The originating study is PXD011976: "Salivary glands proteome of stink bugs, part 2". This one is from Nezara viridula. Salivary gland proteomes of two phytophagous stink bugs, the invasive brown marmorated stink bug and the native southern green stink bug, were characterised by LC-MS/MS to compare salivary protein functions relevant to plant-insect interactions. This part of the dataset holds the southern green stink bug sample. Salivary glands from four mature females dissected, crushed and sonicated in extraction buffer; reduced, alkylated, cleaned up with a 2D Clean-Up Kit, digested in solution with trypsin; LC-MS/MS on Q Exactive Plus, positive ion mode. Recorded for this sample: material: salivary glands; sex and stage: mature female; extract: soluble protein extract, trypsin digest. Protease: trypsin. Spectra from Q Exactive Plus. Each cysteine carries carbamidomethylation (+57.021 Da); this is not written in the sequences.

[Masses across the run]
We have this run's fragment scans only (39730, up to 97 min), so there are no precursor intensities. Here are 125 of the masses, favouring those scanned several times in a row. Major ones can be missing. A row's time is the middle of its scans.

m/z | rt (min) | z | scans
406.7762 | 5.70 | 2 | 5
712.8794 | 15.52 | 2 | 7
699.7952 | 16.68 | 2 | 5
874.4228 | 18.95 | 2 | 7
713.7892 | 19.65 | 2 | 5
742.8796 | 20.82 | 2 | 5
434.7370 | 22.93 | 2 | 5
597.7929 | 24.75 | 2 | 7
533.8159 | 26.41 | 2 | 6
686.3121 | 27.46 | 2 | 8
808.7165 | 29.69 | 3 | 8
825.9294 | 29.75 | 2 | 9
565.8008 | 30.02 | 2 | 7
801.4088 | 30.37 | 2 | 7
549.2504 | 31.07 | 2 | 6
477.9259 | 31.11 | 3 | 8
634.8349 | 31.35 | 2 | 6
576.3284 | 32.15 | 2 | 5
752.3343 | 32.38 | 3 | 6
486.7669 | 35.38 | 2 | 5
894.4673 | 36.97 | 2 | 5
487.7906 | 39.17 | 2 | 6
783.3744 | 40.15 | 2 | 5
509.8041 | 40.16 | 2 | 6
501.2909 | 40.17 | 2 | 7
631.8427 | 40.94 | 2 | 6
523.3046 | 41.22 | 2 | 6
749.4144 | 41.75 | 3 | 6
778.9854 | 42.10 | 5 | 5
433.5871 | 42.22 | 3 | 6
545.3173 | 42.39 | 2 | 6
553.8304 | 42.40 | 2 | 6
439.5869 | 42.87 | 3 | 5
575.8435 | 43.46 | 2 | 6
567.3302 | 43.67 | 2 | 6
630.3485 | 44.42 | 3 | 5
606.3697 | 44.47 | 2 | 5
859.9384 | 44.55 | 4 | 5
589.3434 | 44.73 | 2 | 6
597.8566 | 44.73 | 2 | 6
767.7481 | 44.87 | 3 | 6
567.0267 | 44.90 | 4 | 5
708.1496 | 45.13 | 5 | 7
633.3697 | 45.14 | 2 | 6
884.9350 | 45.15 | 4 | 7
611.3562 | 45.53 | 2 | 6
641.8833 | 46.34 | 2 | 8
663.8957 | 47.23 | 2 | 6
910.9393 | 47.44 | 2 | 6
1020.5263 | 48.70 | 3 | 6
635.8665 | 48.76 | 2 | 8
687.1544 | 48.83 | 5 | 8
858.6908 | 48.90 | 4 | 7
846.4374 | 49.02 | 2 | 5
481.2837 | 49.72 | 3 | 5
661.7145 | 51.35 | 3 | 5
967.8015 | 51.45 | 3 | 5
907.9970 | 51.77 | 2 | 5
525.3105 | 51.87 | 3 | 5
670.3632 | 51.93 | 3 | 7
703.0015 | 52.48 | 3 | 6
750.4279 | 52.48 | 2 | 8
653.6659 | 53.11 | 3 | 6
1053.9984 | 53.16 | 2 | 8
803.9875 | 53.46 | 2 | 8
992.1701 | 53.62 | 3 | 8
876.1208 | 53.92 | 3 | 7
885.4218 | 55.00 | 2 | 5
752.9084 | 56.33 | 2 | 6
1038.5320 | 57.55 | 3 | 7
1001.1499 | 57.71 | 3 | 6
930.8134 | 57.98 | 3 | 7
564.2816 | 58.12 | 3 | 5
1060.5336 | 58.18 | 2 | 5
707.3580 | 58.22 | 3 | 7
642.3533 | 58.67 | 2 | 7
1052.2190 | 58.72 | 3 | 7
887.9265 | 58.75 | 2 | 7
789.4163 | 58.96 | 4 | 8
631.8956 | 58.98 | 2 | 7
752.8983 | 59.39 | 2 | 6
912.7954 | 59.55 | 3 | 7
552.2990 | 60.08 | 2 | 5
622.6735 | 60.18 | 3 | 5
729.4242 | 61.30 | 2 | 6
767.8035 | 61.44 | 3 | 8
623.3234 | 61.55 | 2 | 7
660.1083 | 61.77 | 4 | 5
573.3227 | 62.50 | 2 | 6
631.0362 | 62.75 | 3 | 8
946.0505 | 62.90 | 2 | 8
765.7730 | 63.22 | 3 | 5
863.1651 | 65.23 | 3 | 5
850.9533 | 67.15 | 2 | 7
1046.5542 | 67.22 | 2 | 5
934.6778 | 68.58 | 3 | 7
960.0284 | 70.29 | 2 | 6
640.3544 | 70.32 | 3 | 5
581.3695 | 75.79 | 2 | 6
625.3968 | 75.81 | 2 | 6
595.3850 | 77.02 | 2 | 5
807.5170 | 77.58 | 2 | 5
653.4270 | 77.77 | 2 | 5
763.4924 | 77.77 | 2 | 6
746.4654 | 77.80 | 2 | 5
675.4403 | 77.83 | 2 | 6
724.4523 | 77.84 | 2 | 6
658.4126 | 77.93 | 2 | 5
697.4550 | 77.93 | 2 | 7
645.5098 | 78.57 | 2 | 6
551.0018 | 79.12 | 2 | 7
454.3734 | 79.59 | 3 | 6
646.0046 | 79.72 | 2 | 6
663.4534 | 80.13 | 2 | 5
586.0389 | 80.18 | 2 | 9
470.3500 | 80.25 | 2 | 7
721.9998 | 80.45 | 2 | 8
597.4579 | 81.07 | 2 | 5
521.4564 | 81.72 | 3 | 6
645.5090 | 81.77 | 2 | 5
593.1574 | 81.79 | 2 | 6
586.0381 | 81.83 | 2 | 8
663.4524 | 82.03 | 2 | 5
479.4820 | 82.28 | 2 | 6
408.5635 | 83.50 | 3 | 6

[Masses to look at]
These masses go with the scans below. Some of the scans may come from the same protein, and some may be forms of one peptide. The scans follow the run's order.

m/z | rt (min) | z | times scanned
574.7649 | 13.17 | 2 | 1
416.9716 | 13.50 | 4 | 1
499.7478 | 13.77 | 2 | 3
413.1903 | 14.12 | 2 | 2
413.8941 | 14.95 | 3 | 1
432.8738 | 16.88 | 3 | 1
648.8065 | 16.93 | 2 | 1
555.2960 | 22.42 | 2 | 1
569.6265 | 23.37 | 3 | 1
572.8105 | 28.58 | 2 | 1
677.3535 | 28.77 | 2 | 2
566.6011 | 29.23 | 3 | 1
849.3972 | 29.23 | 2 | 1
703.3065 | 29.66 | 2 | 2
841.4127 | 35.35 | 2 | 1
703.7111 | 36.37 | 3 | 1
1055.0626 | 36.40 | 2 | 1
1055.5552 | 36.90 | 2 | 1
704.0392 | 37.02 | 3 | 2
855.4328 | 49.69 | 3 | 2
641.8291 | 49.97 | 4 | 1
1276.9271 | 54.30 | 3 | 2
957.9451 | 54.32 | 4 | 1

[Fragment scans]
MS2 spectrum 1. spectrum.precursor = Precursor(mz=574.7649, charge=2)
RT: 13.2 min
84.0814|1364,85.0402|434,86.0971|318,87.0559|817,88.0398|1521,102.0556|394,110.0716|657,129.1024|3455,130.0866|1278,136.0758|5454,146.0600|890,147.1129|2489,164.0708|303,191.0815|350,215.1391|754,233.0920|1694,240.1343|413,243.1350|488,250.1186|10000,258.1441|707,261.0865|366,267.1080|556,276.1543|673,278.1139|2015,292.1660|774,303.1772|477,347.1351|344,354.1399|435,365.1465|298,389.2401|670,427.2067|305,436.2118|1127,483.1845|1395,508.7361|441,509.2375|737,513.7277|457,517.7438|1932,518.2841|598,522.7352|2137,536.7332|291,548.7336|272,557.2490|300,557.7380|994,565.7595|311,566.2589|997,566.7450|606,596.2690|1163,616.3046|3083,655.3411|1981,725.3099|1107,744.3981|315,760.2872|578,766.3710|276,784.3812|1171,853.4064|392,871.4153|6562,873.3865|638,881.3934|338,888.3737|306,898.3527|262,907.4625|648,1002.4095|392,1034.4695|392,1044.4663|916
What each peak is:
- 147.11: y1
- 276.15: y2
- 389.24: y3
- 518.28: y4
- 655.34: y5
- 784.38: y6
- 871.42: y7
- 436.21: y7^2
- 1034.47: y8
- 517.74: y8^2
- 278.11: b2
- 365.15: b3
- 760.29: b6
- 1002.41: b8
- 129.10: y1-18
- 130.09: y1-17
- 258.14: y2-18
- 766.37: y6-18
- 853.41: y7-18
- 427.21: y7-18^2
- 508.74: y8-18^2
- 261.09: b2-17
- 347.14: b3-18
- 87.06: a1
- 250.12: a2
- 565.76: parent-18^2
- 566.26: parent-17^2
- 215.14: internal EL-28
- 243.14: internal EL
- 267.11: internal EH
- 354.14: internal SEH
- 483.18: internal SEHE
- 509.24: internal EHEL
- 84.08: immonium K-17
- 86.10: immonium L/I
- 102.06: immonium E
- 110.07: immonium H
- 136.08: immonium Y
Putative IDs:
#1 NYSEHELEK	secure, 99%

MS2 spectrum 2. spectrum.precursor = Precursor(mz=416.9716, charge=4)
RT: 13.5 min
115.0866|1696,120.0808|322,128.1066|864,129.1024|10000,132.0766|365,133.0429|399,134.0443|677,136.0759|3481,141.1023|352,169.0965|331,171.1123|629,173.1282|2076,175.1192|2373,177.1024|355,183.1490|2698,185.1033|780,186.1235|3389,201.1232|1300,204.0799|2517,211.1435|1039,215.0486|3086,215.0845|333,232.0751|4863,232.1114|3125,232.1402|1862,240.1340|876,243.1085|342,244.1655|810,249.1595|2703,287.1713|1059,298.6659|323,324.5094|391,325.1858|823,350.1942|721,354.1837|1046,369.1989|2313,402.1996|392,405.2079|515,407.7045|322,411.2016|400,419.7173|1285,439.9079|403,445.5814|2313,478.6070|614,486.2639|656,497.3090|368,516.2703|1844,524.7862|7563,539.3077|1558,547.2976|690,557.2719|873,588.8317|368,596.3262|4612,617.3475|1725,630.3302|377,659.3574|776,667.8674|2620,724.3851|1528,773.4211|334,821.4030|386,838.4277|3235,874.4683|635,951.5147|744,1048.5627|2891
What each peak is:
- 175.12: y1
- 232.14: y2
- 369.20: y3
- 185.10: y3^2
- 539.31: y5
- 596.33: y6
- 298.67: y6^2
- 724.39: y7
- 838.43: y8
- 419.72: y8^2
- 951.51: y9
- 1048.56: y10
- 524.79: y10^2
- 350.19: y10^3
- 588.83: y11^2
- 617.35: y12^2
- 667.87: y13^2
- 445.58: y13^3
- 478.61: y14^3
- 232.08: b2
- 354.18: y7-17^2
- 821.40: y8-17
- 411.20: y8-17^2
- 516.27: y10-17^2
- 659.36: y13-17^2
- 204.08: a2
- 171.11: internal GI
- 173.13: internal VT-28
- 183.15: internal PI-28
- 186.12: internal GK
- 201.12: internal VT
- 211.14: internal PI
- 243.11: internal NQ
- 287.17: internal TGK
- 325.19: internal PIN
- 133.04: immonium C(cam)
Putative IDs:
#1 ACVTGKPINQGGIHGR	secure, 99%

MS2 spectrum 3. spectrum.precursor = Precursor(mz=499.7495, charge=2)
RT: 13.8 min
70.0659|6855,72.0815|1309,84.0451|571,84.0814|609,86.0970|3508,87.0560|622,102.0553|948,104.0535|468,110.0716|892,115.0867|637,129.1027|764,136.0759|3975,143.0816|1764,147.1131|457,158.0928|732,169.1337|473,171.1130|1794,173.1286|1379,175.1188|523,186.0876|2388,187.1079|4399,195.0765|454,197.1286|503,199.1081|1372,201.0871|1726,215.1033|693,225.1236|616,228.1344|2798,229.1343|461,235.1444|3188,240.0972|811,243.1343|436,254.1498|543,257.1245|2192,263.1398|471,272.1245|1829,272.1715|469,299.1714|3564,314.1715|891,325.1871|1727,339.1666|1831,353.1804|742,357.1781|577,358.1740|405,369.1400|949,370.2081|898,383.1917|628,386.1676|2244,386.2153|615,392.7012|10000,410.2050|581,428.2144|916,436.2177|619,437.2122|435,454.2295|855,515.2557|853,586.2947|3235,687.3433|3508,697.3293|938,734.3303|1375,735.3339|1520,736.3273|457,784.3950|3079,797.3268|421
What each peak is:
- 175.12: y1
- 272.17: y2
- 386.22: y3
- 515.26: y4
- 586.29: y5
- 687.34: y6
- 784.40: y7
- 392.70: y7^2
- 215.10: b2
- 158.09: y1-17
- 187.11: a2
- 70.07: immonium P
- 72.08: immonium V
- 84.05: immonium E-18
- 87.06: immonium N
- 102.06: immonium E
Putative IDs:
#1 DVPTAENPR	secure, 99%

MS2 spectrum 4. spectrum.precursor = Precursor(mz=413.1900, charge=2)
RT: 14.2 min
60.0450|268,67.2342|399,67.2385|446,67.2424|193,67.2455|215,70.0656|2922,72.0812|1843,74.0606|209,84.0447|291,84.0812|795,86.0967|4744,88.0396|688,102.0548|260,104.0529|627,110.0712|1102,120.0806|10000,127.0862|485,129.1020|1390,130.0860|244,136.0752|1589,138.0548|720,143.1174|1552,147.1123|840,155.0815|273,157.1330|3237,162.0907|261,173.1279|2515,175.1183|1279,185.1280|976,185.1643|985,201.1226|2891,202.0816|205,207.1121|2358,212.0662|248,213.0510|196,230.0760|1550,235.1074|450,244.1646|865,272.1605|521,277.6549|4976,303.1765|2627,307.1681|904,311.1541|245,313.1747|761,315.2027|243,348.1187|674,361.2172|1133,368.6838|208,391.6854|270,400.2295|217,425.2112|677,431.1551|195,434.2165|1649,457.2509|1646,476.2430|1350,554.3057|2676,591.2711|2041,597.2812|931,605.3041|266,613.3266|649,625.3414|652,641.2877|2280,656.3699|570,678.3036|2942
What each peak is:
- 175.12: y1
- 361.22: y3
- 476.24: y4
- 591.27: y5
- 678.30: y6
- 235.11: b2
- 207.11: a2
- 60.05: immonium S
- 72.08: immonium V
- 88.04: immonium D
- 120.08: immonium F
Putative IDs:
#1 FSDDVSR	secure, 99%

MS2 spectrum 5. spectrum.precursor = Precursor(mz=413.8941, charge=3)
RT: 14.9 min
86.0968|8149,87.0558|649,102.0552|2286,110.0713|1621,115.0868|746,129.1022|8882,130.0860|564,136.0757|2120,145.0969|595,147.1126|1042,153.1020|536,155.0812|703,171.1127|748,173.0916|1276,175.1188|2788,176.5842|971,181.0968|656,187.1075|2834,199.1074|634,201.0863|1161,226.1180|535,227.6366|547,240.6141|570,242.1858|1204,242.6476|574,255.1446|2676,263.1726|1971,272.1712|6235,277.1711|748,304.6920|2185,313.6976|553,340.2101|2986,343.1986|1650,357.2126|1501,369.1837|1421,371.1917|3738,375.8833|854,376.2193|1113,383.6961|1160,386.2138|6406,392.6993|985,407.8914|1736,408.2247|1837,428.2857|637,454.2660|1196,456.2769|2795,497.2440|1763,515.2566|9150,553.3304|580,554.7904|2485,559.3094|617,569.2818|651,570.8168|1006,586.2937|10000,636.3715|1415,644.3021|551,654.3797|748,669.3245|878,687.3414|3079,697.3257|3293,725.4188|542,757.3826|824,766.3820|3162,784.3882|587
Relative to scan 3, the neutral mass is about 241.18 Da heavier. The peaks in common include that scan's y1, y2, y3, y4, y5, y6, y7 and y7^2. Moved by the same mass: scan 3's b2 to 456.28 (b4 here).
What each peak is:
- 175.12: y1
- 272.17: y2
- 386.21: y3
- 515.26: y4
- 586.29: y5
- 687.34: y6
- 784.39: y7
- 392.70: y7^2
- 242.19: b2
- 357.21: b3
- 456.28: b4
- 553.33: b5
- 277.17: b5^2
- 654.38: b6
- 725.42: b7
- 255.14: y2-17
- 369.18: y3-17
- 497.24: y4-18
- 669.32: y6-18
- 766.38: y7-18
- 383.70: y7-18^2
- 554.79: y10-18^2
- 636.37: b6-18
- 428.29: a4
- 407.89: parent-18^3
- 145.10: internal TA-28
- 155.08: internal TA-18
- 171.11: internal PT-28
- 173.09: internal TA
- 181.10: internal PT-18
- 199.11: internal PT
- 201.09: internal AE
- 343.20: internal KDV
- 86.10: immonium L/I
- 87.06: immonium N
- 102.06: immonium E
- 408.22: parent-18^3 iso1
Putative IDs:
#1 LKDVPTAENPR	secure, 98%

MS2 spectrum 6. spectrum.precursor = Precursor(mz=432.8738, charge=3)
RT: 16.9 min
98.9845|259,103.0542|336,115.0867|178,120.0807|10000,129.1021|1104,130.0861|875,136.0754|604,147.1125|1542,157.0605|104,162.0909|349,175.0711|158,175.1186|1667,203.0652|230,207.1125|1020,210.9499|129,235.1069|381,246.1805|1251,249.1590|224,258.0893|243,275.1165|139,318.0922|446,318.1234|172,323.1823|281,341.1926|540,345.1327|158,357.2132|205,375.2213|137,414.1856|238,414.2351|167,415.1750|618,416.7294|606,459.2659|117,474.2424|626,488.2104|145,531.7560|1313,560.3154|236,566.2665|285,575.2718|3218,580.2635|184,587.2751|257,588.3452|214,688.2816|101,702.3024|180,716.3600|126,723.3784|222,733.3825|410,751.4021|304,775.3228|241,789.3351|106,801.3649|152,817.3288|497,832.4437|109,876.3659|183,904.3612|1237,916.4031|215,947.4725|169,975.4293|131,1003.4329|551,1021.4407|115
Against scan 4, the neutral mass is about 471.23 Da heavier. The peaks in common include that scan's b2. Shifted by that mass: scan 4's y3 to 832.44 (y7 here), y4 to 947.47 (y8 here).
What each peak is:
- 147.11: y1
- 246.18: y2
- 375.22: y3
- 733.38: y6
- 832.44: y7
- 416.73: y7^2
- 947.47: y8
- 474.24: y8^2
- 531.76: y9^2
- 575.27: y10^2
- 235.11: b2
- 129.10: y1-18
- 130.09: y1-17
- 357.21: y3-18
- 716.36: y6-17
- 566.27: y10-18^2
- 207.11: a2
- 175.07: internal SD-28
- 203.07: internal SD
- 318.09: internal SDD
- 488.21: internal SRDE
- 120.08: immonium F
Putative IDs:
#1 FSDDVSRDEVK	secure, 99%

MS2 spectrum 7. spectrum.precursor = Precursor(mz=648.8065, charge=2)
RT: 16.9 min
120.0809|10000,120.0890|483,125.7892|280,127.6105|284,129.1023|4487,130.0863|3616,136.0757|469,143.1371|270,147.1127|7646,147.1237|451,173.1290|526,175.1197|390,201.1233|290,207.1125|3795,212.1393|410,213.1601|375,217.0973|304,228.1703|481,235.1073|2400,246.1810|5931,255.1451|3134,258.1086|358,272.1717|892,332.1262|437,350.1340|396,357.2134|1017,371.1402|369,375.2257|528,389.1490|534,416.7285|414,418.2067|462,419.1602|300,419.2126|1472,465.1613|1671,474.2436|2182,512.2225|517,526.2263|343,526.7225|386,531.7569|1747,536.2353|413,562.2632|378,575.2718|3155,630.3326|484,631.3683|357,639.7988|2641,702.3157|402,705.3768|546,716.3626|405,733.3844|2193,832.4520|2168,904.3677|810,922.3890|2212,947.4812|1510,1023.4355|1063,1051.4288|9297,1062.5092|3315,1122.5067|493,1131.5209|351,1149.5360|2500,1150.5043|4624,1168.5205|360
The same neutral mass as scan 6, at another charge and at about the same time. Shared peaks include scan 6's y3, y6, y7, y7^2, y8, y8^2, y9^2 and y10^2.
What each peak is:
- 147.11: y1
- 246.18: y2
- 375.23: y3
- 733.38: y6
- 832.45: y7
- 416.73: y7^2
- 947.48: y8
- 474.24: y8^2
- 1062.51: y9
- 531.76: y9^2
- 1149.54: y10
- 575.27: y10^2
- 235.11: b2
- 350.13: b3
- 465.16: b4
- 922.39: b8
- 1051.43: b9
- 1150.50: b10
- 129.10: y1-18
- 130.09: y1-17
- 228.17: y2-18
- 357.21: y3-18
- 716.36: y6-17
- 1131.52: y10-18
- 217.10: b2-18
- 332.13: b3-18
- 207.11: a2
- 1023.44: a9
- 1122.51: a10
- 639.80: parent-18^2
- 120.08: immonium F
Putative IDs:
#1 FSDDVSRDEVK	secure, 99%

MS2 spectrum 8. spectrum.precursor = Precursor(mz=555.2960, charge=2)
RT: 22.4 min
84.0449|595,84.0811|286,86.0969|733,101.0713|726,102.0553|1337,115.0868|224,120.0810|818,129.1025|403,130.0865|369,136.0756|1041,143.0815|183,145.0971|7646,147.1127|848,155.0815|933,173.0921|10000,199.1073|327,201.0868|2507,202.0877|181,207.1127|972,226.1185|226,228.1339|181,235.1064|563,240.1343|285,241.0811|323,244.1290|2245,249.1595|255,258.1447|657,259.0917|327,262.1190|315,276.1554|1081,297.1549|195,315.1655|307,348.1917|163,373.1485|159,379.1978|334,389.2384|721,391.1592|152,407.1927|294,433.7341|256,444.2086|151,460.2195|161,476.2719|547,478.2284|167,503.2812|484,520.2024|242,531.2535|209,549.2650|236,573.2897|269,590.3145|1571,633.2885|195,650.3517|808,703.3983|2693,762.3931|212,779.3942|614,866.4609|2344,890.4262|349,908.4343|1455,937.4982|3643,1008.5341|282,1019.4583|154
What each peak is:
- 147.11: y1
- 276.16: y2
- 389.24: y3
- 476.27: y4
- 590.31: y5
- 703.40: y6
- 866.46: y7
- 433.73: y7^2
- 937.50: y8
- 1008.53: y9
- 173.09: b2
- 244.13: b3
- 407.19: b4
- 129.10: y1-18
- 130.09: y1-17
- 258.14: y2-18
- 573.29: y5-17
- 155.08: b2-18
- 226.12: b3-18
- 145.10: a2
- 379.20: a4
- 115.09: internal AA-28
- 143.08: internal AA
- 207.11: internal AY-28
- 228.13: internal IN
- 235.11: internal AY
- 297.15: internal INS-18
- 315.17: internal INS
- 348.19: internal AYI
- 444.21: internal NSIE
- 478.23: internal YINS
- 84.04: immonium E-18
- 84.08: immonium K-17
- 86.10: immonium L/I
- 102.06: immonium E
- 136.08: immonium Y
Putative IDs:
#1 TAAYINSIEK	secure, 99%
Looks chimeric with: AEEEFNIEK (2+, m/z 554.76): b2 201.09, y4 503.28, y5 650.35, y6 779.39, y7 908.43

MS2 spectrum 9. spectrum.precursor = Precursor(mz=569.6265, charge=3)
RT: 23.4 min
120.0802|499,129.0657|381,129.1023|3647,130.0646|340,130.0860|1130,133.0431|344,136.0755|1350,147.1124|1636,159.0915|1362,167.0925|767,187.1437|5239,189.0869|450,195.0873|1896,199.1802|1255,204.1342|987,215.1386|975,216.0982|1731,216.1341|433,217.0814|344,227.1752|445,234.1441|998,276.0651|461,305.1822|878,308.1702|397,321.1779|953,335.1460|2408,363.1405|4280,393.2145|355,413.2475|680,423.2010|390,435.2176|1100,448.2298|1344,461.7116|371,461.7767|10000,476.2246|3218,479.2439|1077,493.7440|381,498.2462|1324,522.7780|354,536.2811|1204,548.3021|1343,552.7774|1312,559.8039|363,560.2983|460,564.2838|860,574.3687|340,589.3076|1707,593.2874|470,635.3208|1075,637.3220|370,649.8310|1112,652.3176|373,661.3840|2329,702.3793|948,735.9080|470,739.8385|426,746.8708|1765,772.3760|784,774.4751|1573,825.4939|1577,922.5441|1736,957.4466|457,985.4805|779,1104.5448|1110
What each peak is:
- 147.11: y1
- 204.13: y2
- 305.18: y3
- 564.28: y5
- 635.32: y6
- 772.38: y7
- 957.45: y9
- 593.29: y11^2
- 649.83: y12^2
- 479.24: y13^3
- 746.87: y14^2
- 498.25: y14^3
- 215.14: b2
- 637.32: b6
- 652.32: b12^2
- 129.10: y1-18
- 130.09: y1-17
- 187.14: a2
- 308.17: internal IGH
- 423.20: internal GHLD
- 133.04: immonium C(cam)
Putative IDs:
#1 TIGHLDINAHACVTGK	secure, 99%

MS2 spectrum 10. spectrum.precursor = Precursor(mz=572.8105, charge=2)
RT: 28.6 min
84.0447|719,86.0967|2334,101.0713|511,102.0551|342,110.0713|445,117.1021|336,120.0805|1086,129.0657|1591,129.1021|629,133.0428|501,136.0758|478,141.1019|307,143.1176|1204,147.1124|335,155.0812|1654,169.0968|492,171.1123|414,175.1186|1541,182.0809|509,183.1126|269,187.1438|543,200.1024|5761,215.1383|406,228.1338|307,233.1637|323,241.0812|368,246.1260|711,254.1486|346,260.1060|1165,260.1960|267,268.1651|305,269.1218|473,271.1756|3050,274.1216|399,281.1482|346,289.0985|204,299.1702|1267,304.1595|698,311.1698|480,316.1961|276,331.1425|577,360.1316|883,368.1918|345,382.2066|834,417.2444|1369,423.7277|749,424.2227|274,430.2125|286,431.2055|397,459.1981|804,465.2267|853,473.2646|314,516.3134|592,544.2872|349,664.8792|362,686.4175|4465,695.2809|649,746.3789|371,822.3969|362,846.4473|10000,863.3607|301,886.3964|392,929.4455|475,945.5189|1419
What each peak is:
- 175.12: y1
- 304.16: y2
- 417.24: y3
- 516.31: y4
- 686.42: y6
- 846.45: y7
- 423.73: y7^2
- 945.52: y8
- 473.26: y8^2
- 129.07: b2
- 200.10: b3
- 299.17: b4
- 459.20: b5
- 101.07: a2
- 271.18: a4
- 431.21: a5
- 143.12: internal AV-28
- 171.11: internal AV
- 228.13: internal GAV
- 246.13: internal CI-28
- 260.11: internal VC
- 274.12: internal CI
- 331.14: internal AVC
- 430.21: internal VCIG
- 84.04: immonium E-18
- 86.10: immonium L/I
- 102.06: immonium E
- 133.04: immonium C(cam)
Putative IDs:
#1 AGAVCIGVIER	secure, 99%

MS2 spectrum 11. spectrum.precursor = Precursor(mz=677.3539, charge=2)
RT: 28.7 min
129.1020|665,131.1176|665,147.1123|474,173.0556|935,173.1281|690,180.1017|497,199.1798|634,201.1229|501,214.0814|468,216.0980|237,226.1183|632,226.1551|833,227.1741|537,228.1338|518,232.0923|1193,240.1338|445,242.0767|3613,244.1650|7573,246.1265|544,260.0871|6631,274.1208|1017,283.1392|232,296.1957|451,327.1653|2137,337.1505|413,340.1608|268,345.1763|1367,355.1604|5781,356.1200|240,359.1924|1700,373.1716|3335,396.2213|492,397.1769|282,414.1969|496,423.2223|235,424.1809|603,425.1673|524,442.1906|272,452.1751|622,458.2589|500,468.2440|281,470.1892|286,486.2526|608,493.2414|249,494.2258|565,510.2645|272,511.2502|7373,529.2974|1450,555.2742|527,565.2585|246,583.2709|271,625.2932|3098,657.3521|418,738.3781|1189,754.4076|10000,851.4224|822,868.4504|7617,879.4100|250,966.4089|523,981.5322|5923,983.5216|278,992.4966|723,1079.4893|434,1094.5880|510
What each peak is:
- 147.11: y1
- 244.17: y2
- 359.19: y3
- 529.30: y5
- 657.35: y6
- 754.41: y7
- 868.45: y8
- 981.53: y9
- 173.06: b2
- 260.09: b3
- 373.17: b4
- 486.25: b5
- 129.10: y1-18
- 226.16: y2-18
- 851.42: y8-17
- 242.08: b3-18
- 355.16: b4-18
- 468.24: b5-18
- 583.27: b6-17
- 232.09: a3
- 345.18: a4
- 458.26: a5
- 173.13: internal SI-28
- 199.18: internal II-28
- 201.12: internal SI
- 226.12: internal PQ
- 227.17: internal II
- 228.13: internal IN
- 283.14: internal PQG
- 340.16: internal NPQ
- 396.22: internal PQGI
- 414.20: internal QGID
- 511.25: internal PQGID
Putative IDs:
#1 DGSIINPQGIDPK	secure, 99%

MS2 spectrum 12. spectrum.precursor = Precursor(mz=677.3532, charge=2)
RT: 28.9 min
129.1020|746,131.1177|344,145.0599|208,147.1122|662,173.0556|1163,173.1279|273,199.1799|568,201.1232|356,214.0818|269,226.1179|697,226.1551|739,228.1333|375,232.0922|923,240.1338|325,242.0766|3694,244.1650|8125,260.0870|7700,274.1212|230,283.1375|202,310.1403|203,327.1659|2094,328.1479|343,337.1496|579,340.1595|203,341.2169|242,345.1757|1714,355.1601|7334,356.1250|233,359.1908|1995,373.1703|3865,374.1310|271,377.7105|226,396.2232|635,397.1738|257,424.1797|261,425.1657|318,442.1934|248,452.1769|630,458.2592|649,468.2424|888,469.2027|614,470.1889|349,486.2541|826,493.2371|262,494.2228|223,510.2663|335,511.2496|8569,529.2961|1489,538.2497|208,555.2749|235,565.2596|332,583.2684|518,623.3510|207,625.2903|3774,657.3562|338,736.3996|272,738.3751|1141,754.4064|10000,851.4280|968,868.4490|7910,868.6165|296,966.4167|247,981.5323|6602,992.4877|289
Same precursor as scan 11 and at about the same time. Recurring here: that scan's y1, y2, y3, y5, y6, y7, y8 and y9.
What each peak is:
- 147.11: y1
- 244.17: y2
- 359.19: y3
- 529.30: y5
- 657.36: y6
- 754.41: y7
- 377.71: y7^2
- 868.45: y8
- 981.53: y9
- 173.06: b2
- 260.09: b3
- 373.17: b4
- 486.25: b5
- 129.10: y1-18
- 226.16: y2-18
- 736.40: y7-18
- 851.43: y8-17
- 242.08: b3-18
- 355.16: b4-18
- 468.24: b5-18
- 583.27: b6-17
- 145.06: a2
- 232.09: a3
- 345.18: a4
- 458.26: a5
- 173.13: internal SI-28
- 201.12: internal SI
- 226.12: internal PQ
- 228.13: internal IN
- 283.14: internal PQG
- 340.16: internal NPQ
- 341.22: internal IIN
- 396.22: internal PQGI
- 511.25: internal PQGID
Putative IDs:
#1 DGSIINPQGIDPK	secure, 99%

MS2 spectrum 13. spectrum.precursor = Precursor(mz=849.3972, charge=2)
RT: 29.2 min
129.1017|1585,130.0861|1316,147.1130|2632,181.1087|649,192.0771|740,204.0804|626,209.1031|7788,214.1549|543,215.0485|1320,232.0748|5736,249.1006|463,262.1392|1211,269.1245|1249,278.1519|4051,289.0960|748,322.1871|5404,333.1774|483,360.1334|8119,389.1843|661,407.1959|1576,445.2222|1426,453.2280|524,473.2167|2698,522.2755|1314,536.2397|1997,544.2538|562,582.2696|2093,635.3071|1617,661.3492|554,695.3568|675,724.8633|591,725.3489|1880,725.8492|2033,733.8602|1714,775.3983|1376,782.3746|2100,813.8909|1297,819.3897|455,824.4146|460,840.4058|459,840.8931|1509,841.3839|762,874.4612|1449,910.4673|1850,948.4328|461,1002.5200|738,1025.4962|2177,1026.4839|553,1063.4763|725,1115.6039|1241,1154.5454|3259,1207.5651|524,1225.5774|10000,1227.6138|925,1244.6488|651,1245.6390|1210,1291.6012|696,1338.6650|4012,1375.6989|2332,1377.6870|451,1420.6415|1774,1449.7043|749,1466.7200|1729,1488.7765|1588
What each peak is:
- 147.11: y1
- 278.15: y2
- 407.20: y3
- 536.24: y4
- 635.31: y5
- 782.37: y6
- 910.47: y7
- 1025.50: y8
- 1154.55: y9
- 1225.58: y10
- 1338.67: y11
- 1466.72: y12
- 733.86: y12^2
- 232.07: b2
- 360.13: b3
- 473.22: b4
- 544.25: b5
- 1063.48: b9
- 1291.60: b11
- 1420.64: b12
- 129.10: y1-18
- 130.09: y1-17
- 389.18: y3-18
- 1207.57: y10-18
- 1449.70: y12-17
- 724.86: y12-18^2
- 725.35: y12-17^2
- 204.08: a2
- 445.22: a4
- 840.89: parent-17^2
- 289.10: internal CQ
- 725.85: y12-17^2 iso1
Putative IDs:
#1 ACQIAEDKFVEEMK	secure, 99%
Looks chimeric with: AHIMEIQVNGGTIADK (2+, m/z 848.94): b2 209.10, y2 262.14, b3 322.19, y3 333.18, b4 453.23, b5 582.27, y7 661.35, b6 695.36, y8 775.40, y9 874.46, y10 1002.52, y11 1115.60, y12 1244.65, y14 1488.78

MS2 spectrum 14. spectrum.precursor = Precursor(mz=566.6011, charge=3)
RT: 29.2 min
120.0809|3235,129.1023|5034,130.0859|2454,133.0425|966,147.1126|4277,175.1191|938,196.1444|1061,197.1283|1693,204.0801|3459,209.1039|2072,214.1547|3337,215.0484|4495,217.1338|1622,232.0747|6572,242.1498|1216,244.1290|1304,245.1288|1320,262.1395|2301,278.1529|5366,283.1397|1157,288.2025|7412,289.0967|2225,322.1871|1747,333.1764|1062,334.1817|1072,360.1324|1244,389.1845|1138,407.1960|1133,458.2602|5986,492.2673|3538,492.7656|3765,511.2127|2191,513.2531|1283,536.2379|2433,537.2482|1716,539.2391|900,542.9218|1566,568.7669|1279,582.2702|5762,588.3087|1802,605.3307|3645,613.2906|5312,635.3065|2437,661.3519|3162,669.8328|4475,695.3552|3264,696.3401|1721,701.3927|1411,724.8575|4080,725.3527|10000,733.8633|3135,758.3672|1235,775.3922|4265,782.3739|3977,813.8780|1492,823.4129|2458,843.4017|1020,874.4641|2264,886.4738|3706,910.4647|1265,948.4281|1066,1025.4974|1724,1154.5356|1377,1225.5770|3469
The same neutral mass as scan 13, in a different charge state and at about the same time. The peaks in common include that scan's y4, y5, y6, y7, y8, y9, y10 and y12^2.
What each peak is:
- 147.11: y1
- 278.15: y2
- 407.20: y3
- 536.24: y4
- 635.31: y5
- 782.37: y6
- 910.46: y7
- 1025.50: y8
- 513.25: y8^2
- 1154.54: y9
- 1225.58: y10
- 613.29: y10^2
- 669.83: y11^2
- 733.86: y12^2
- 813.88: y13^2
- 542.92: y13^3
- 232.07: b2
- 360.13: b3
- 129.10: y1-18
- 130.09: y1-17
- 389.18: y3-18
- 568.77: y9-18^2
- 724.86: y12-18^2
- 725.35: y12-17^2
- 204.08: a2
- 214.15: internal QI-28
- 242.15: internal QI
- 244.13: internal DK
- 289.10: internal CQ
- 120.08: immonium F
- 133.04: immonium C(cam)
Putative IDs:
#1 ACQIAEDKFVEEMK	secure, 99%
Looks chimeric with: AHIMEIQVNGGTIADK (3+, m/z 566.29): b2 209.10, y2 262.14, b3 322.19, y3 333.18, b5 582.27, y7 661.35, b6 695.36, y8 775.39, b7 823.41, y9 874.46

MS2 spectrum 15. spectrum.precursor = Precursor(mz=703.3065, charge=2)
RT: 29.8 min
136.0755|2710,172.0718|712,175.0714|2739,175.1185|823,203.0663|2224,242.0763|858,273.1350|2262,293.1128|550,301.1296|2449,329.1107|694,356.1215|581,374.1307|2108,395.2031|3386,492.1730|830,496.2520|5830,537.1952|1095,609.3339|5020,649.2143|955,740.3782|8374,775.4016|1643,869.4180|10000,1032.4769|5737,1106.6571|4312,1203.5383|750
What each peak is:
- 175.12: y1
- 395.20: y3
- 496.25: y4
- 609.33: y5
- 740.38: y6
- 869.42: y7
- 1032.48: y8
- 1203.54: y10
- 203.07: b2
- 374.13: b4
- 537.20: b5
- 242.08: b3-18
- 356.12: b4-18
- 649.21: b6-17
- 175.07: a2
- 172.07: internal GN
- 293.11: internal YE
- 136.08: immonium Y
Putative IDs:
#1 DSGNYEMITGYR	secure, 99%

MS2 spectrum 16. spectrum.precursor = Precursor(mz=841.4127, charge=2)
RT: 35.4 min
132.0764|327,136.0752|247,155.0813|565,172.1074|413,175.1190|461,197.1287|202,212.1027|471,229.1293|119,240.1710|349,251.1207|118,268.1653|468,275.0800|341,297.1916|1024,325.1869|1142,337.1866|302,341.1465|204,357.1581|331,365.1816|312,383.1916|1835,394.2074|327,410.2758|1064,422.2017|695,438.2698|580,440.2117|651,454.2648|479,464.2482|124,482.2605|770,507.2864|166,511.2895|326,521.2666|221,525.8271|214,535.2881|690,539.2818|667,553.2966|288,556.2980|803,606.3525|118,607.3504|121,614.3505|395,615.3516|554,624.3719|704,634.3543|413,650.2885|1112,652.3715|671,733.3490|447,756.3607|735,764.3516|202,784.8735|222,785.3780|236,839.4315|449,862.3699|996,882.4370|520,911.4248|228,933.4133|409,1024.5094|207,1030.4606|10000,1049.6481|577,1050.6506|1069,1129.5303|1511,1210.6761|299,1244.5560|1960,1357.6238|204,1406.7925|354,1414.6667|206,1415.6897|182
What each peak is:
- 175.12: y1
- 650.29: y6
- 862.37: y8
- 933.41: y9
- 1030.46: y10
- 1129.53: y11
- 1244.56: y12
- 1414.67: y14
- 756.36: y15^2
- 784.87: y16^2
- 268.17: b3
- 325.19: b4
- 438.27: b5
- 553.30: b6
- 652.37: b7
- 535.29: b6-18
- 634.35: b7-18
- 240.17: a3
- 297.19: a4
- 410.28: a5
- 624.37: a7
- 155.08: internal GP
- 197.13: internal VP
- 212.10: internal GPG
- 383.19: internal PGID
- 482.26: internal PGIDV
- 785.38: y16^2 iso1
Putative IDs:
#1 IGPGIDVPAPDMGTGER	secure, 99%

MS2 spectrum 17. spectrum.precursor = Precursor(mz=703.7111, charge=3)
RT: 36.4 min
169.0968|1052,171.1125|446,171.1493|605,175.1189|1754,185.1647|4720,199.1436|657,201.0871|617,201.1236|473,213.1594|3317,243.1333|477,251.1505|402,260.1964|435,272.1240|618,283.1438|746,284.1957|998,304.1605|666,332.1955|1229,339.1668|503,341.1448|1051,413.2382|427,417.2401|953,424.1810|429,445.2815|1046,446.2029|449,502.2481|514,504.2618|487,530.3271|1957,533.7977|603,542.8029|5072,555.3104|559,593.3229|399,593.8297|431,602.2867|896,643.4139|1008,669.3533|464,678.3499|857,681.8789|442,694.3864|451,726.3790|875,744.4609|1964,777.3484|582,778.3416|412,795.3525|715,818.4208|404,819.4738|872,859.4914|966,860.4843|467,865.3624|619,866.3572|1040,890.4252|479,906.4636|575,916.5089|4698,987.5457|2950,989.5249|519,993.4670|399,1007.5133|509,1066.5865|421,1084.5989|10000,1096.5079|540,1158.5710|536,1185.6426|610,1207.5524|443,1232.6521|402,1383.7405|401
What each peak is:
- 175.12: y1
- 304.16: y2
- 417.24: y3
- 530.33: y4
- 643.41: y5
- 744.46: y6
- 859.49: y7
- 916.51: y8
- 987.55: y9
- 1084.60: y10
- 542.80: y10^2
- 1185.64: y11
- 593.32: y11^2
- 1383.74: y13
- 213.16: b2
- 284.20: b3
- 413.24: b4
- 555.31: b6
- 669.35: b7
- 726.38: b8
- 1066.59: y10-18
- 533.80: y10-18^2
- 989.52: y20-18^2
- 906.46: b10-18
- 1007.51: b11-18
- 185.16: a2
- 169.10: internal PA
- 171.11: internal VA
- 201.09: internal AE
- 243.13: internal LE
- 272.12: internal AEA
- 341.14: internal PAGD
- 593.83: y11^2 iso1
Putative IDs:
#1 IVAEAANGPTTPAGDTILLER	secure, 99%

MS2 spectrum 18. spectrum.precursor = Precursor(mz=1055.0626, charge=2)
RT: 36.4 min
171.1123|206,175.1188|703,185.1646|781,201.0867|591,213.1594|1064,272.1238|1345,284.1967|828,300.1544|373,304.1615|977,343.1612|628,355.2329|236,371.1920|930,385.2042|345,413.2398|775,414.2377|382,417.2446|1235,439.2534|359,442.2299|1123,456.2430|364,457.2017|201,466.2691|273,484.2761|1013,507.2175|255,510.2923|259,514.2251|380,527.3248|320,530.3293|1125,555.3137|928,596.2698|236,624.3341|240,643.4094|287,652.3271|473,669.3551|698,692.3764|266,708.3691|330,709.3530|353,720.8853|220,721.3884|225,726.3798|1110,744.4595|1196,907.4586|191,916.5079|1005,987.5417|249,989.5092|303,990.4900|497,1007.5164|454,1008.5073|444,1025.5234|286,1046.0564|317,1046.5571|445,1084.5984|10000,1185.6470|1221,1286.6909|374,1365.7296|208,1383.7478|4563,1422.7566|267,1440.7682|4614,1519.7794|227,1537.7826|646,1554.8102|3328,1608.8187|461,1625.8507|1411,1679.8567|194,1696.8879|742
The same neutral mass as scan 17, in a different charge state and at about the same time. Recurring here: scan 17's y4, y5, y6, y8, y9, y10, y11 and y13.
What each peak is:
- 175.12: y1
- 304.16: y2
- 417.24: y3
- 530.33: y4
- 643.41: y5
- 744.46: y6
- 916.51: y8
- 987.54: y9
- 1084.60: y10
- 1185.65: y11
- 1286.69: y12
- 1383.75: y13
- 692.38: y13^2
- 1440.77: y14
- 720.89: y14^2
- 1554.81: y15
- 1625.85: y16
- 1696.89: y17
- 213.16: b2
- 284.20: b3
- 413.24: b4
- 484.28: b5
- 555.31: b6
- 669.36: b7
- 726.38: b8
- 1025.52: b11
- 1365.73: y13-18
- 1422.76: y14-18
- 1537.78: y15-17
- 1608.82: y16-17
- 1679.86: y17-17
- 989.51: y20-18^2
- 466.27: b5-18
- 652.33: b7-17
- 708.37: b8-18
- 709.35: b8-17
- 907.46: b10-17
- 1007.52: b11-18
- 1008.51: b11-17
- 185.16: a2
- 1046.06: parent-18^2
- 1046.56: parent-17^2
- 171.11: internal VA
- 201.09: internal AE
- 272.12: internal AEA
- 300.15: internal VAE
- 343.16: internal AEAA
- 371.19: internal VAEA
- 721.39: y14^2 iso1
Putative IDs:
#1 IVAEAANGPTTPAGDTILLER	secure, 99%

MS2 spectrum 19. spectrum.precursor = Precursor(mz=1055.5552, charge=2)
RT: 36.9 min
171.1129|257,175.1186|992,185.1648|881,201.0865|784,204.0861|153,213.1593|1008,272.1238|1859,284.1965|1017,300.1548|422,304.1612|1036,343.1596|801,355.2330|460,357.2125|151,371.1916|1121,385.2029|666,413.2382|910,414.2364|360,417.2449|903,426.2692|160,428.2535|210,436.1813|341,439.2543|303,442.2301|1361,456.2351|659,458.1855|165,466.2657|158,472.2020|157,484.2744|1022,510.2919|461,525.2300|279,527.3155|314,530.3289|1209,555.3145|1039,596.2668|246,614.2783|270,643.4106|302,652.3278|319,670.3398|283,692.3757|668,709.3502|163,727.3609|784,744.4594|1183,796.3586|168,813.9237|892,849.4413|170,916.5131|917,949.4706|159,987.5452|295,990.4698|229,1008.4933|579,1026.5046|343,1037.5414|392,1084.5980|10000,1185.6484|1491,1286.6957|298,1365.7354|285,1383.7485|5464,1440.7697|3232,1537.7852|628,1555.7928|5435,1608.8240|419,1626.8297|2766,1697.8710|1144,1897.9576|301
Against scan 17, this peptide measures about 0.98 Da heavier. The peaks in common include scan 17's y4, y5, y6, y8, y9, y10, y11 and y13. Moved by the same mass: scan 17's b7 to 670.34, b8 to 727.36.
What each peak is:
- 175.12: y1
- 304.16: y2
- 417.24: y3
- 530.33: y4
- 643.41: y5
- 744.46: y6
- 916.51: y8
- 987.55: y9
- 1084.60: y10
- 1185.65: y11
- 1286.70: y12
- 1383.75: y13
- 692.38: y13^2
- 1440.77: y14
- 1555.79: y15
- 1626.83: y16
- 813.92: y16^2
- 1697.87: y17
- 849.44: y17^2
- 1897.96: y19
- 949.47: y19^2
- 213.16: b2
- 284.20: b3
- 413.24: b4
- 484.27: b5
- 555.31: b6
- 670.34: b7
- 727.36: b8
- 1026.50: b11
- 1365.74: y13-18
- 1537.79: y15-18
- 1608.82: y16-18
- 466.27: b5-18
- 652.33: b7-18
- 709.35: b8-18
- 1008.49: b11-18
- 185.16: a2
- 527.32: a6
- 171.11: internal VA
- 201.09: internal AE
- 272.12: internal AEA
- 300.15: internal VAE
- 343.16: internal AEAA
- 371.19: internal VAEA
Putative IDs:
#1 IVAEAAN[Deamidated]GPTTPAGDTILLER	secure, 99%

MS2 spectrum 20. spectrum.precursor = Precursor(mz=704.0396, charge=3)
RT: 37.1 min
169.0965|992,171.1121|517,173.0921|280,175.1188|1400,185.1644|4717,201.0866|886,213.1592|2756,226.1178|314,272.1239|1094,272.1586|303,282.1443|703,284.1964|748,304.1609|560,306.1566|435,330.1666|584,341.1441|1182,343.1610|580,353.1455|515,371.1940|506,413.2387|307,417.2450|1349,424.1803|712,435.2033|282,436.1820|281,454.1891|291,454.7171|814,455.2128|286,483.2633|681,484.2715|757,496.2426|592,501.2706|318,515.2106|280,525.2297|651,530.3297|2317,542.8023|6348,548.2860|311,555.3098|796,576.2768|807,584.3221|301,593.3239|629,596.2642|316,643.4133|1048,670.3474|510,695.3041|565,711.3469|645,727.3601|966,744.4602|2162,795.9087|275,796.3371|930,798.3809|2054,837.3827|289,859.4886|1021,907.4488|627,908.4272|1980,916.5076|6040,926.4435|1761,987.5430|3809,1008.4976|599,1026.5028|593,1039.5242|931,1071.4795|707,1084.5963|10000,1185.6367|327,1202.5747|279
Same neutral mass as scan 19, at another charge and at about the same time. Recurring here: that scan's y3, y4, y5, y6, y8, y9, y10 and y11.
What each peak is:
- 175.12: y1
- 304.16: y2
- 417.25: y3
- 530.33: y4
- 643.41: y5
- 744.46: y6
- 859.49: y7
- 916.51: y8
- 987.54: y9
- 1084.60: y10
- 542.80: y10^2
- 1185.64: y11
- 593.32: y11^2
- 213.16: b2
- 284.20: b3
- 413.24: b4
- 484.27: b5
- 555.31: b6
- 727.36: b8
- 1026.50: b11
- 584.32: y11-18^2
- 907.45: b10-18
- 908.43: b10-17
- 1008.50: b11-18
- 185.16: a2
- 169.10: internal PA
- 171.11: internal VA
- 173.09: internal AE-28
- 201.09: internal AE
- 226.12: internal PAG
- 272.12: internal AEA
- 330.17: internal DTI
- 341.14: internal AN[Deamidated]GP
- 343.16: internal AEAA
- 371.19: internal VAEA
Putative IDs:
#1 IVAEAAN[Deamidated]GPTTPAGDTILLER	secure, 98%

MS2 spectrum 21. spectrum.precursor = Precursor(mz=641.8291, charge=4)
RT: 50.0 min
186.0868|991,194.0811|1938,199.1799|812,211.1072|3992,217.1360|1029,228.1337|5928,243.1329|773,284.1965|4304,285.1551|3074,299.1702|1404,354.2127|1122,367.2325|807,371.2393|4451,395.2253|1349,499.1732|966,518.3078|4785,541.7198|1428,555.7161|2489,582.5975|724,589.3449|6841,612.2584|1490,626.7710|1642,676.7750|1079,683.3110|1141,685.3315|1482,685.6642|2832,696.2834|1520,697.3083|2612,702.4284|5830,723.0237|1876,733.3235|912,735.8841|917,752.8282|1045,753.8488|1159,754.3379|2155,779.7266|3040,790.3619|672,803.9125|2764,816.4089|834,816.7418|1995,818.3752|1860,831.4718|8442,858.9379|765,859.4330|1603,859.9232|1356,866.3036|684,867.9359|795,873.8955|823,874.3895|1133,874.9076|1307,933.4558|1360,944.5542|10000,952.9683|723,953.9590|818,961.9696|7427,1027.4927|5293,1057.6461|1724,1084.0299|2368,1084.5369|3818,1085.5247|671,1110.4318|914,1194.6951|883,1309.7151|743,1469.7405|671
What each peak is:
- 371.24: y3
- 518.31: y4
- 589.34: y5
- 702.43: y6
- 831.47: y7
- 944.55: y8
- 1057.65: y9
- 1194.70: y10
- 1309.72: y11
- 1469.74: y12
- 803.91: y13^2
- 867.94: y14^2
- 933.46: y15^2
- 961.97: y16^2
- 1027.49: y17^2
- 685.33: y17^3
- 1084.03: y18^2
- 723.02: y18^3
- 779.73: y20^3
- 228.13: b2
- 285.16: b3
- 754.34: b13^2
- 354.21: y3-17
- 858.94: y14-18^2
- 859.43: y14-17^2
- 952.97: y16-18^2
- 211.11: b2-17
- 186.09: internal QG
- 243.13: internal IE
- 284.20: internal GIL
- 299.17: internal QGI
- 685.66: y17^3 iso1
- 1084.54: y18^2 iso1
Putative IDs:
#1 VQGILMGMQHCDHIIEIAFPVR	secure, 99%

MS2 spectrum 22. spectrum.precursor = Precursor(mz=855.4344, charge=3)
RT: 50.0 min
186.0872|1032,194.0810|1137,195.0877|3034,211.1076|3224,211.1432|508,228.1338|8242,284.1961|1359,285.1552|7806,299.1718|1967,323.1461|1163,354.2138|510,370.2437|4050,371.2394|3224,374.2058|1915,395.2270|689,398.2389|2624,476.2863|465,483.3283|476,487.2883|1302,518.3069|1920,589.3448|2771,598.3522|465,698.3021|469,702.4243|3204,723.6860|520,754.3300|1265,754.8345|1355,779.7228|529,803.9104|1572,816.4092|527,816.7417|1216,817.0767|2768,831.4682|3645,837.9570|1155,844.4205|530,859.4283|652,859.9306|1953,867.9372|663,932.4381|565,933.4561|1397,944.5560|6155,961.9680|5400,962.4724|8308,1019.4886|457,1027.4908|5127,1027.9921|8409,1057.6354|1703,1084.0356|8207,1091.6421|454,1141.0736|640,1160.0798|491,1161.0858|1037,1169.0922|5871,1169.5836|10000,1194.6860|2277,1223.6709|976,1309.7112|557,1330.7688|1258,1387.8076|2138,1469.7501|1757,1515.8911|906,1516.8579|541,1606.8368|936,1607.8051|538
The same neutral mass as scan 21, in a different charge state and at about the same time. The peaks in common include that scan's y12, y13^2, y14^2, y15^2, y16^2, y17^2, y18^2 and y20^3.
What each peak is:
- 371.24: y3
- 518.31: y4
- 589.34: y5
- 702.42: y6
- 831.47: y7
- 944.56: y8
- 1057.64: y9
- 1194.69: y10
- 1309.71: y11
- 1469.75: y12
- 803.91: y13^2
- 867.94: y14^2
- 933.46: y15^2
- 961.97: y16^2
- 1027.49: y17^2
- 1084.04: y18^2
- 1169.09: y20^2
- 779.72: y20^3
- 228.13: b2
- 285.16: b3
- 398.24: b4
- 754.33: b13^2
- 354.21: y3-17
- 859.43: y14-17^2
- 1160.08: y20-18^2
- 211.11: b2-17
- 370.24: a4
- 186.09: internal QG
- 284.20: internal GIL
- 299.17: internal QGI
- 754.83: b13^2 iso1
- 962.47: y16^2 iso1
- 1027.99: y17^2 iso1
- 1169.58: y20^2 iso1
Putative IDs:
#1 VQGILMGMQHCDHIIEIAFPVR	secure, 99%

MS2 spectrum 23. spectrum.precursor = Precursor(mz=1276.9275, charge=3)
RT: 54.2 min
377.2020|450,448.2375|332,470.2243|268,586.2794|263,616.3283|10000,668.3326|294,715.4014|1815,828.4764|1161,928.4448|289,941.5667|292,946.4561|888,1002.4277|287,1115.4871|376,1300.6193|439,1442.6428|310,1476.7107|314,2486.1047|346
What each peak is:
- 377.20: y3
- 448.24: y4
- 616.33: y6
- 715.40: y7
- 828.48: y8
- 941.57: y9
- 586.28: b6
- 946.46: b9
- 1300.62: b13
- 668.33: b7-17
- 928.44: b9-18
- 470.22: internal PAATE
Putative IDs:
#1 NEAGTIVNFPGAEPYSGENLMYEECDILVPAATEK	probable, 90%

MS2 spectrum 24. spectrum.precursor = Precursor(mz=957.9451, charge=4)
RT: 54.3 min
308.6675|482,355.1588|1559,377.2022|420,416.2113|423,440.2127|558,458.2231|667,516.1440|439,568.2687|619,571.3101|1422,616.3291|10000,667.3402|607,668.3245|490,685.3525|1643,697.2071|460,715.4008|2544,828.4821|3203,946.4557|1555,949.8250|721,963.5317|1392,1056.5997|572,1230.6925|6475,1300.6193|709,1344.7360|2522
Same neutral mass as scan 23, at another charge and at about the same time. The peaks in common include scan 23's b9, b13, y3, y6, y7 and y8.
What each peak is:
- 377.20: y3
- 616.33: y6
- 308.67: y6^2
- 715.40: y7
- 828.48: y8
- 1056.60: y10
- 685.35: b7
- 946.46: b9
- 1300.62: b13
- 568.27: b6-18
- 667.34: b7-18
- 668.32: b7-17
- 355.16: internal PGAE
Putative IDs:
#1 NEAGTIVNFPGAEPYSGENLMYEECDILVPAATEK	uncertain, 60%
#2 other	uncertain, 40%
Looks chimeric with: DLTQLNPGISDLSTLISK (2+, m/z 958.02): b4 458.22, b5 571.31, y9 963.53, y12 1230.69, y13 1344.74

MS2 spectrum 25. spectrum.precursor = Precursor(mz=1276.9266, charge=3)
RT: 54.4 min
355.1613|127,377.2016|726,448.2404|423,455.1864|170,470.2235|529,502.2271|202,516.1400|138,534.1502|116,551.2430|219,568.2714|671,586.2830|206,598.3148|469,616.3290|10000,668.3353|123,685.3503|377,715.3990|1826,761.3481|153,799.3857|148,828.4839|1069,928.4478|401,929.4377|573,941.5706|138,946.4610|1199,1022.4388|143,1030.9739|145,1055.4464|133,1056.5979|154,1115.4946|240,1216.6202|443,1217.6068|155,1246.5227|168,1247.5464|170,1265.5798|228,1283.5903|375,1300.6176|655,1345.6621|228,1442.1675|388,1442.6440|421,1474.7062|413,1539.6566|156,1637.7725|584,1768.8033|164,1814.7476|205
Same precursor as scan 23 and at about the same time. The peaks in common include that scan's b9, b13, y3, y4, y6, y7, y8 and y9.
What each peak is:
- 377.20: y3
- 448.24: y4
- 616.33: y6
- 715.40: y7
- 828.48: y8
- 941.57: y9
- 1056.60: y10
- 1216.62: y11
- 1345.66: y12
- 1474.71: y13
- 1637.77: y14
- 1768.80: y15
- 1442.17: y26^2
- 586.28: b6
- 685.35: b7
- 799.39: b8
- 946.46: b9
- 1300.62: b13
- 598.31: y6-18
- 455.19: b5-18
- 568.27: b6-18
- 928.45: b9-18
- 929.44: b9-17
- 1283.59: b13-17
- 355.16: internal PGAE
- 470.22: internal PAATE
- 534.15: internal EECD
Putative IDs:
#1 NEAGTIVNFPGAEPYSGENLMYEECDILVPAATEK	secure, 99%

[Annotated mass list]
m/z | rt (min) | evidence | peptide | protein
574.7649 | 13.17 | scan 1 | NYSEHELEK | glutamate dehydrogenase [NAD(P)(+)] (A0A9P0HQ11)
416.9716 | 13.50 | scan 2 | ACVTGKPINQGGIHGR | glutamate dehydrogenase [NAD(P)(+)] (A0A9P0HQ11)
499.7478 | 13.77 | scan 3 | DVPTAENPR | glutamate dehydrogenase [NAD(P)(+)] (A0A9P0HQ11)
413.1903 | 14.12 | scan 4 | FSDDVSR | glutamate dehydrogenase [NAD(P)(+)] (A0A9P0HQ11)
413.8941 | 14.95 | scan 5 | LKDVPTAENPR | glutamate dehydrogenase [NAD(P)(+)] (A0A9P0HQ11)
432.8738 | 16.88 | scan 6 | FSDDVSRDEVK | glutamate dehydrogenase [NAD(P)(+)] (A0A9P0HQ11)
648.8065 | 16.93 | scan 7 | FSDDVSRDEVK | glutamate dehydrogenase [NAD(P)(+)] (A0A9P0HQ11)
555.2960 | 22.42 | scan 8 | TAAYINSIEK | glutamate dehydrogenase [NAD(P)(+)] (A0A9P0HQ11)
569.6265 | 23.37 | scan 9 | TIGHLDINAHACVTGK | glutamate dehydrogenase [NAD(P)(+)] (A0A9P0HQ11)
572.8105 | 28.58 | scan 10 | AGAVCIGVIER | glutamate dehydrogenase [NAD(P)(+)] (A0A9P0HQ11)
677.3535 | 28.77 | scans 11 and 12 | DGSIINPQGIDPK | glutamate dehydrogenase [NAD(P)(+)] (A0A9P0HQ11)
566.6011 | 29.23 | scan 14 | ACQIAEDKFVEEMK | glutamate dehydrogenase [NAD(P)(+)] (A0A9P0HQ11)
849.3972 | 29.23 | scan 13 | ACQIAEDKFVEEMK | glutamate dehydrogenase [NAD(P)(+)] (A0A9P0HQ11)
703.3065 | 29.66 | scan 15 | DSGNYEMITGYR | glutamate dehydrogenase [NAD(P)(+)] (A0A9P0HQ11)
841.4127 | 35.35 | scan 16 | IGPGIDVPAPDMGTGER | glutamate dehydrogenase [NAD(P)(+)] (A0A9P0HQ11)
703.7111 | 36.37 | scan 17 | IVAEAANGPTTPAGDTILLER | glutamate dehydrogenase [NAD(P)(+)] (A0A9P0HQ11)
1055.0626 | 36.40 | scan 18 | IVAEAANGPTTPAGDTILLER | glutamate dehydrogenase [NAD(P)(+)] (A0A9P0HQ11)
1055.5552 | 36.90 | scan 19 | IVAEAAN[Deamidated]GPTTPAGDTILLER | glutamate dehydrogenase [NAD(P)(+)] (A0A9P0HQ11)
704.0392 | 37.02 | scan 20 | IVAEAAN[Deamidated]GPTTPAGDTILLER | glutamate dehydrogenase [NAD(P)(+)] (A0A9P0HQ11)
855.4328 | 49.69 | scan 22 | VQGILMGMQHCDHIIEIAFPVR | glutamate dehydrogenase [NAD(P)(+)] (A0A9P0HQ11)
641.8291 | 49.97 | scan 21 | VQGILMGMQHCDHIIEIAFPVR | glutamate dehydrogenase [NAD(P)(+)] (A0A9P0HQ11)
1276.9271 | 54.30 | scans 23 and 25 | NEAGTIVNFPGAEPYSGENLMYEECDILVPAATEK | glutamate dehydrogenase [NAD(P)(+)] (A0A9P0HQ11)
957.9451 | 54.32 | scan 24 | NEAGTIVNFPGAEPYSGENLMYEECDILVPAATEK (uncertain) | glutamate dehydrogenase [NAD(P)(+)] (A0A9P0HQ11), if the peptide is right

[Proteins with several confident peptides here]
- Scans 1, 2, 3, 4, 5, 6, 7, 8, 9, 10, 11, 12, 13, 14, 15, 16, 17, 18, 19, 20, 21, 22, 23 and 25: 16 peptides of glutamate dehydrogenase [NAD(P)(+)] (NEZAVI_LOCUS13848, A0A9P0HQ11). These scans cover residues 44-54, 66-79, 91-112, 114-125, 141-151, 181-189, 204-220, 232-257, 312-335, 342-376, 390-410 and 526-535 of its 547 residues. Scan 24 may belong here too.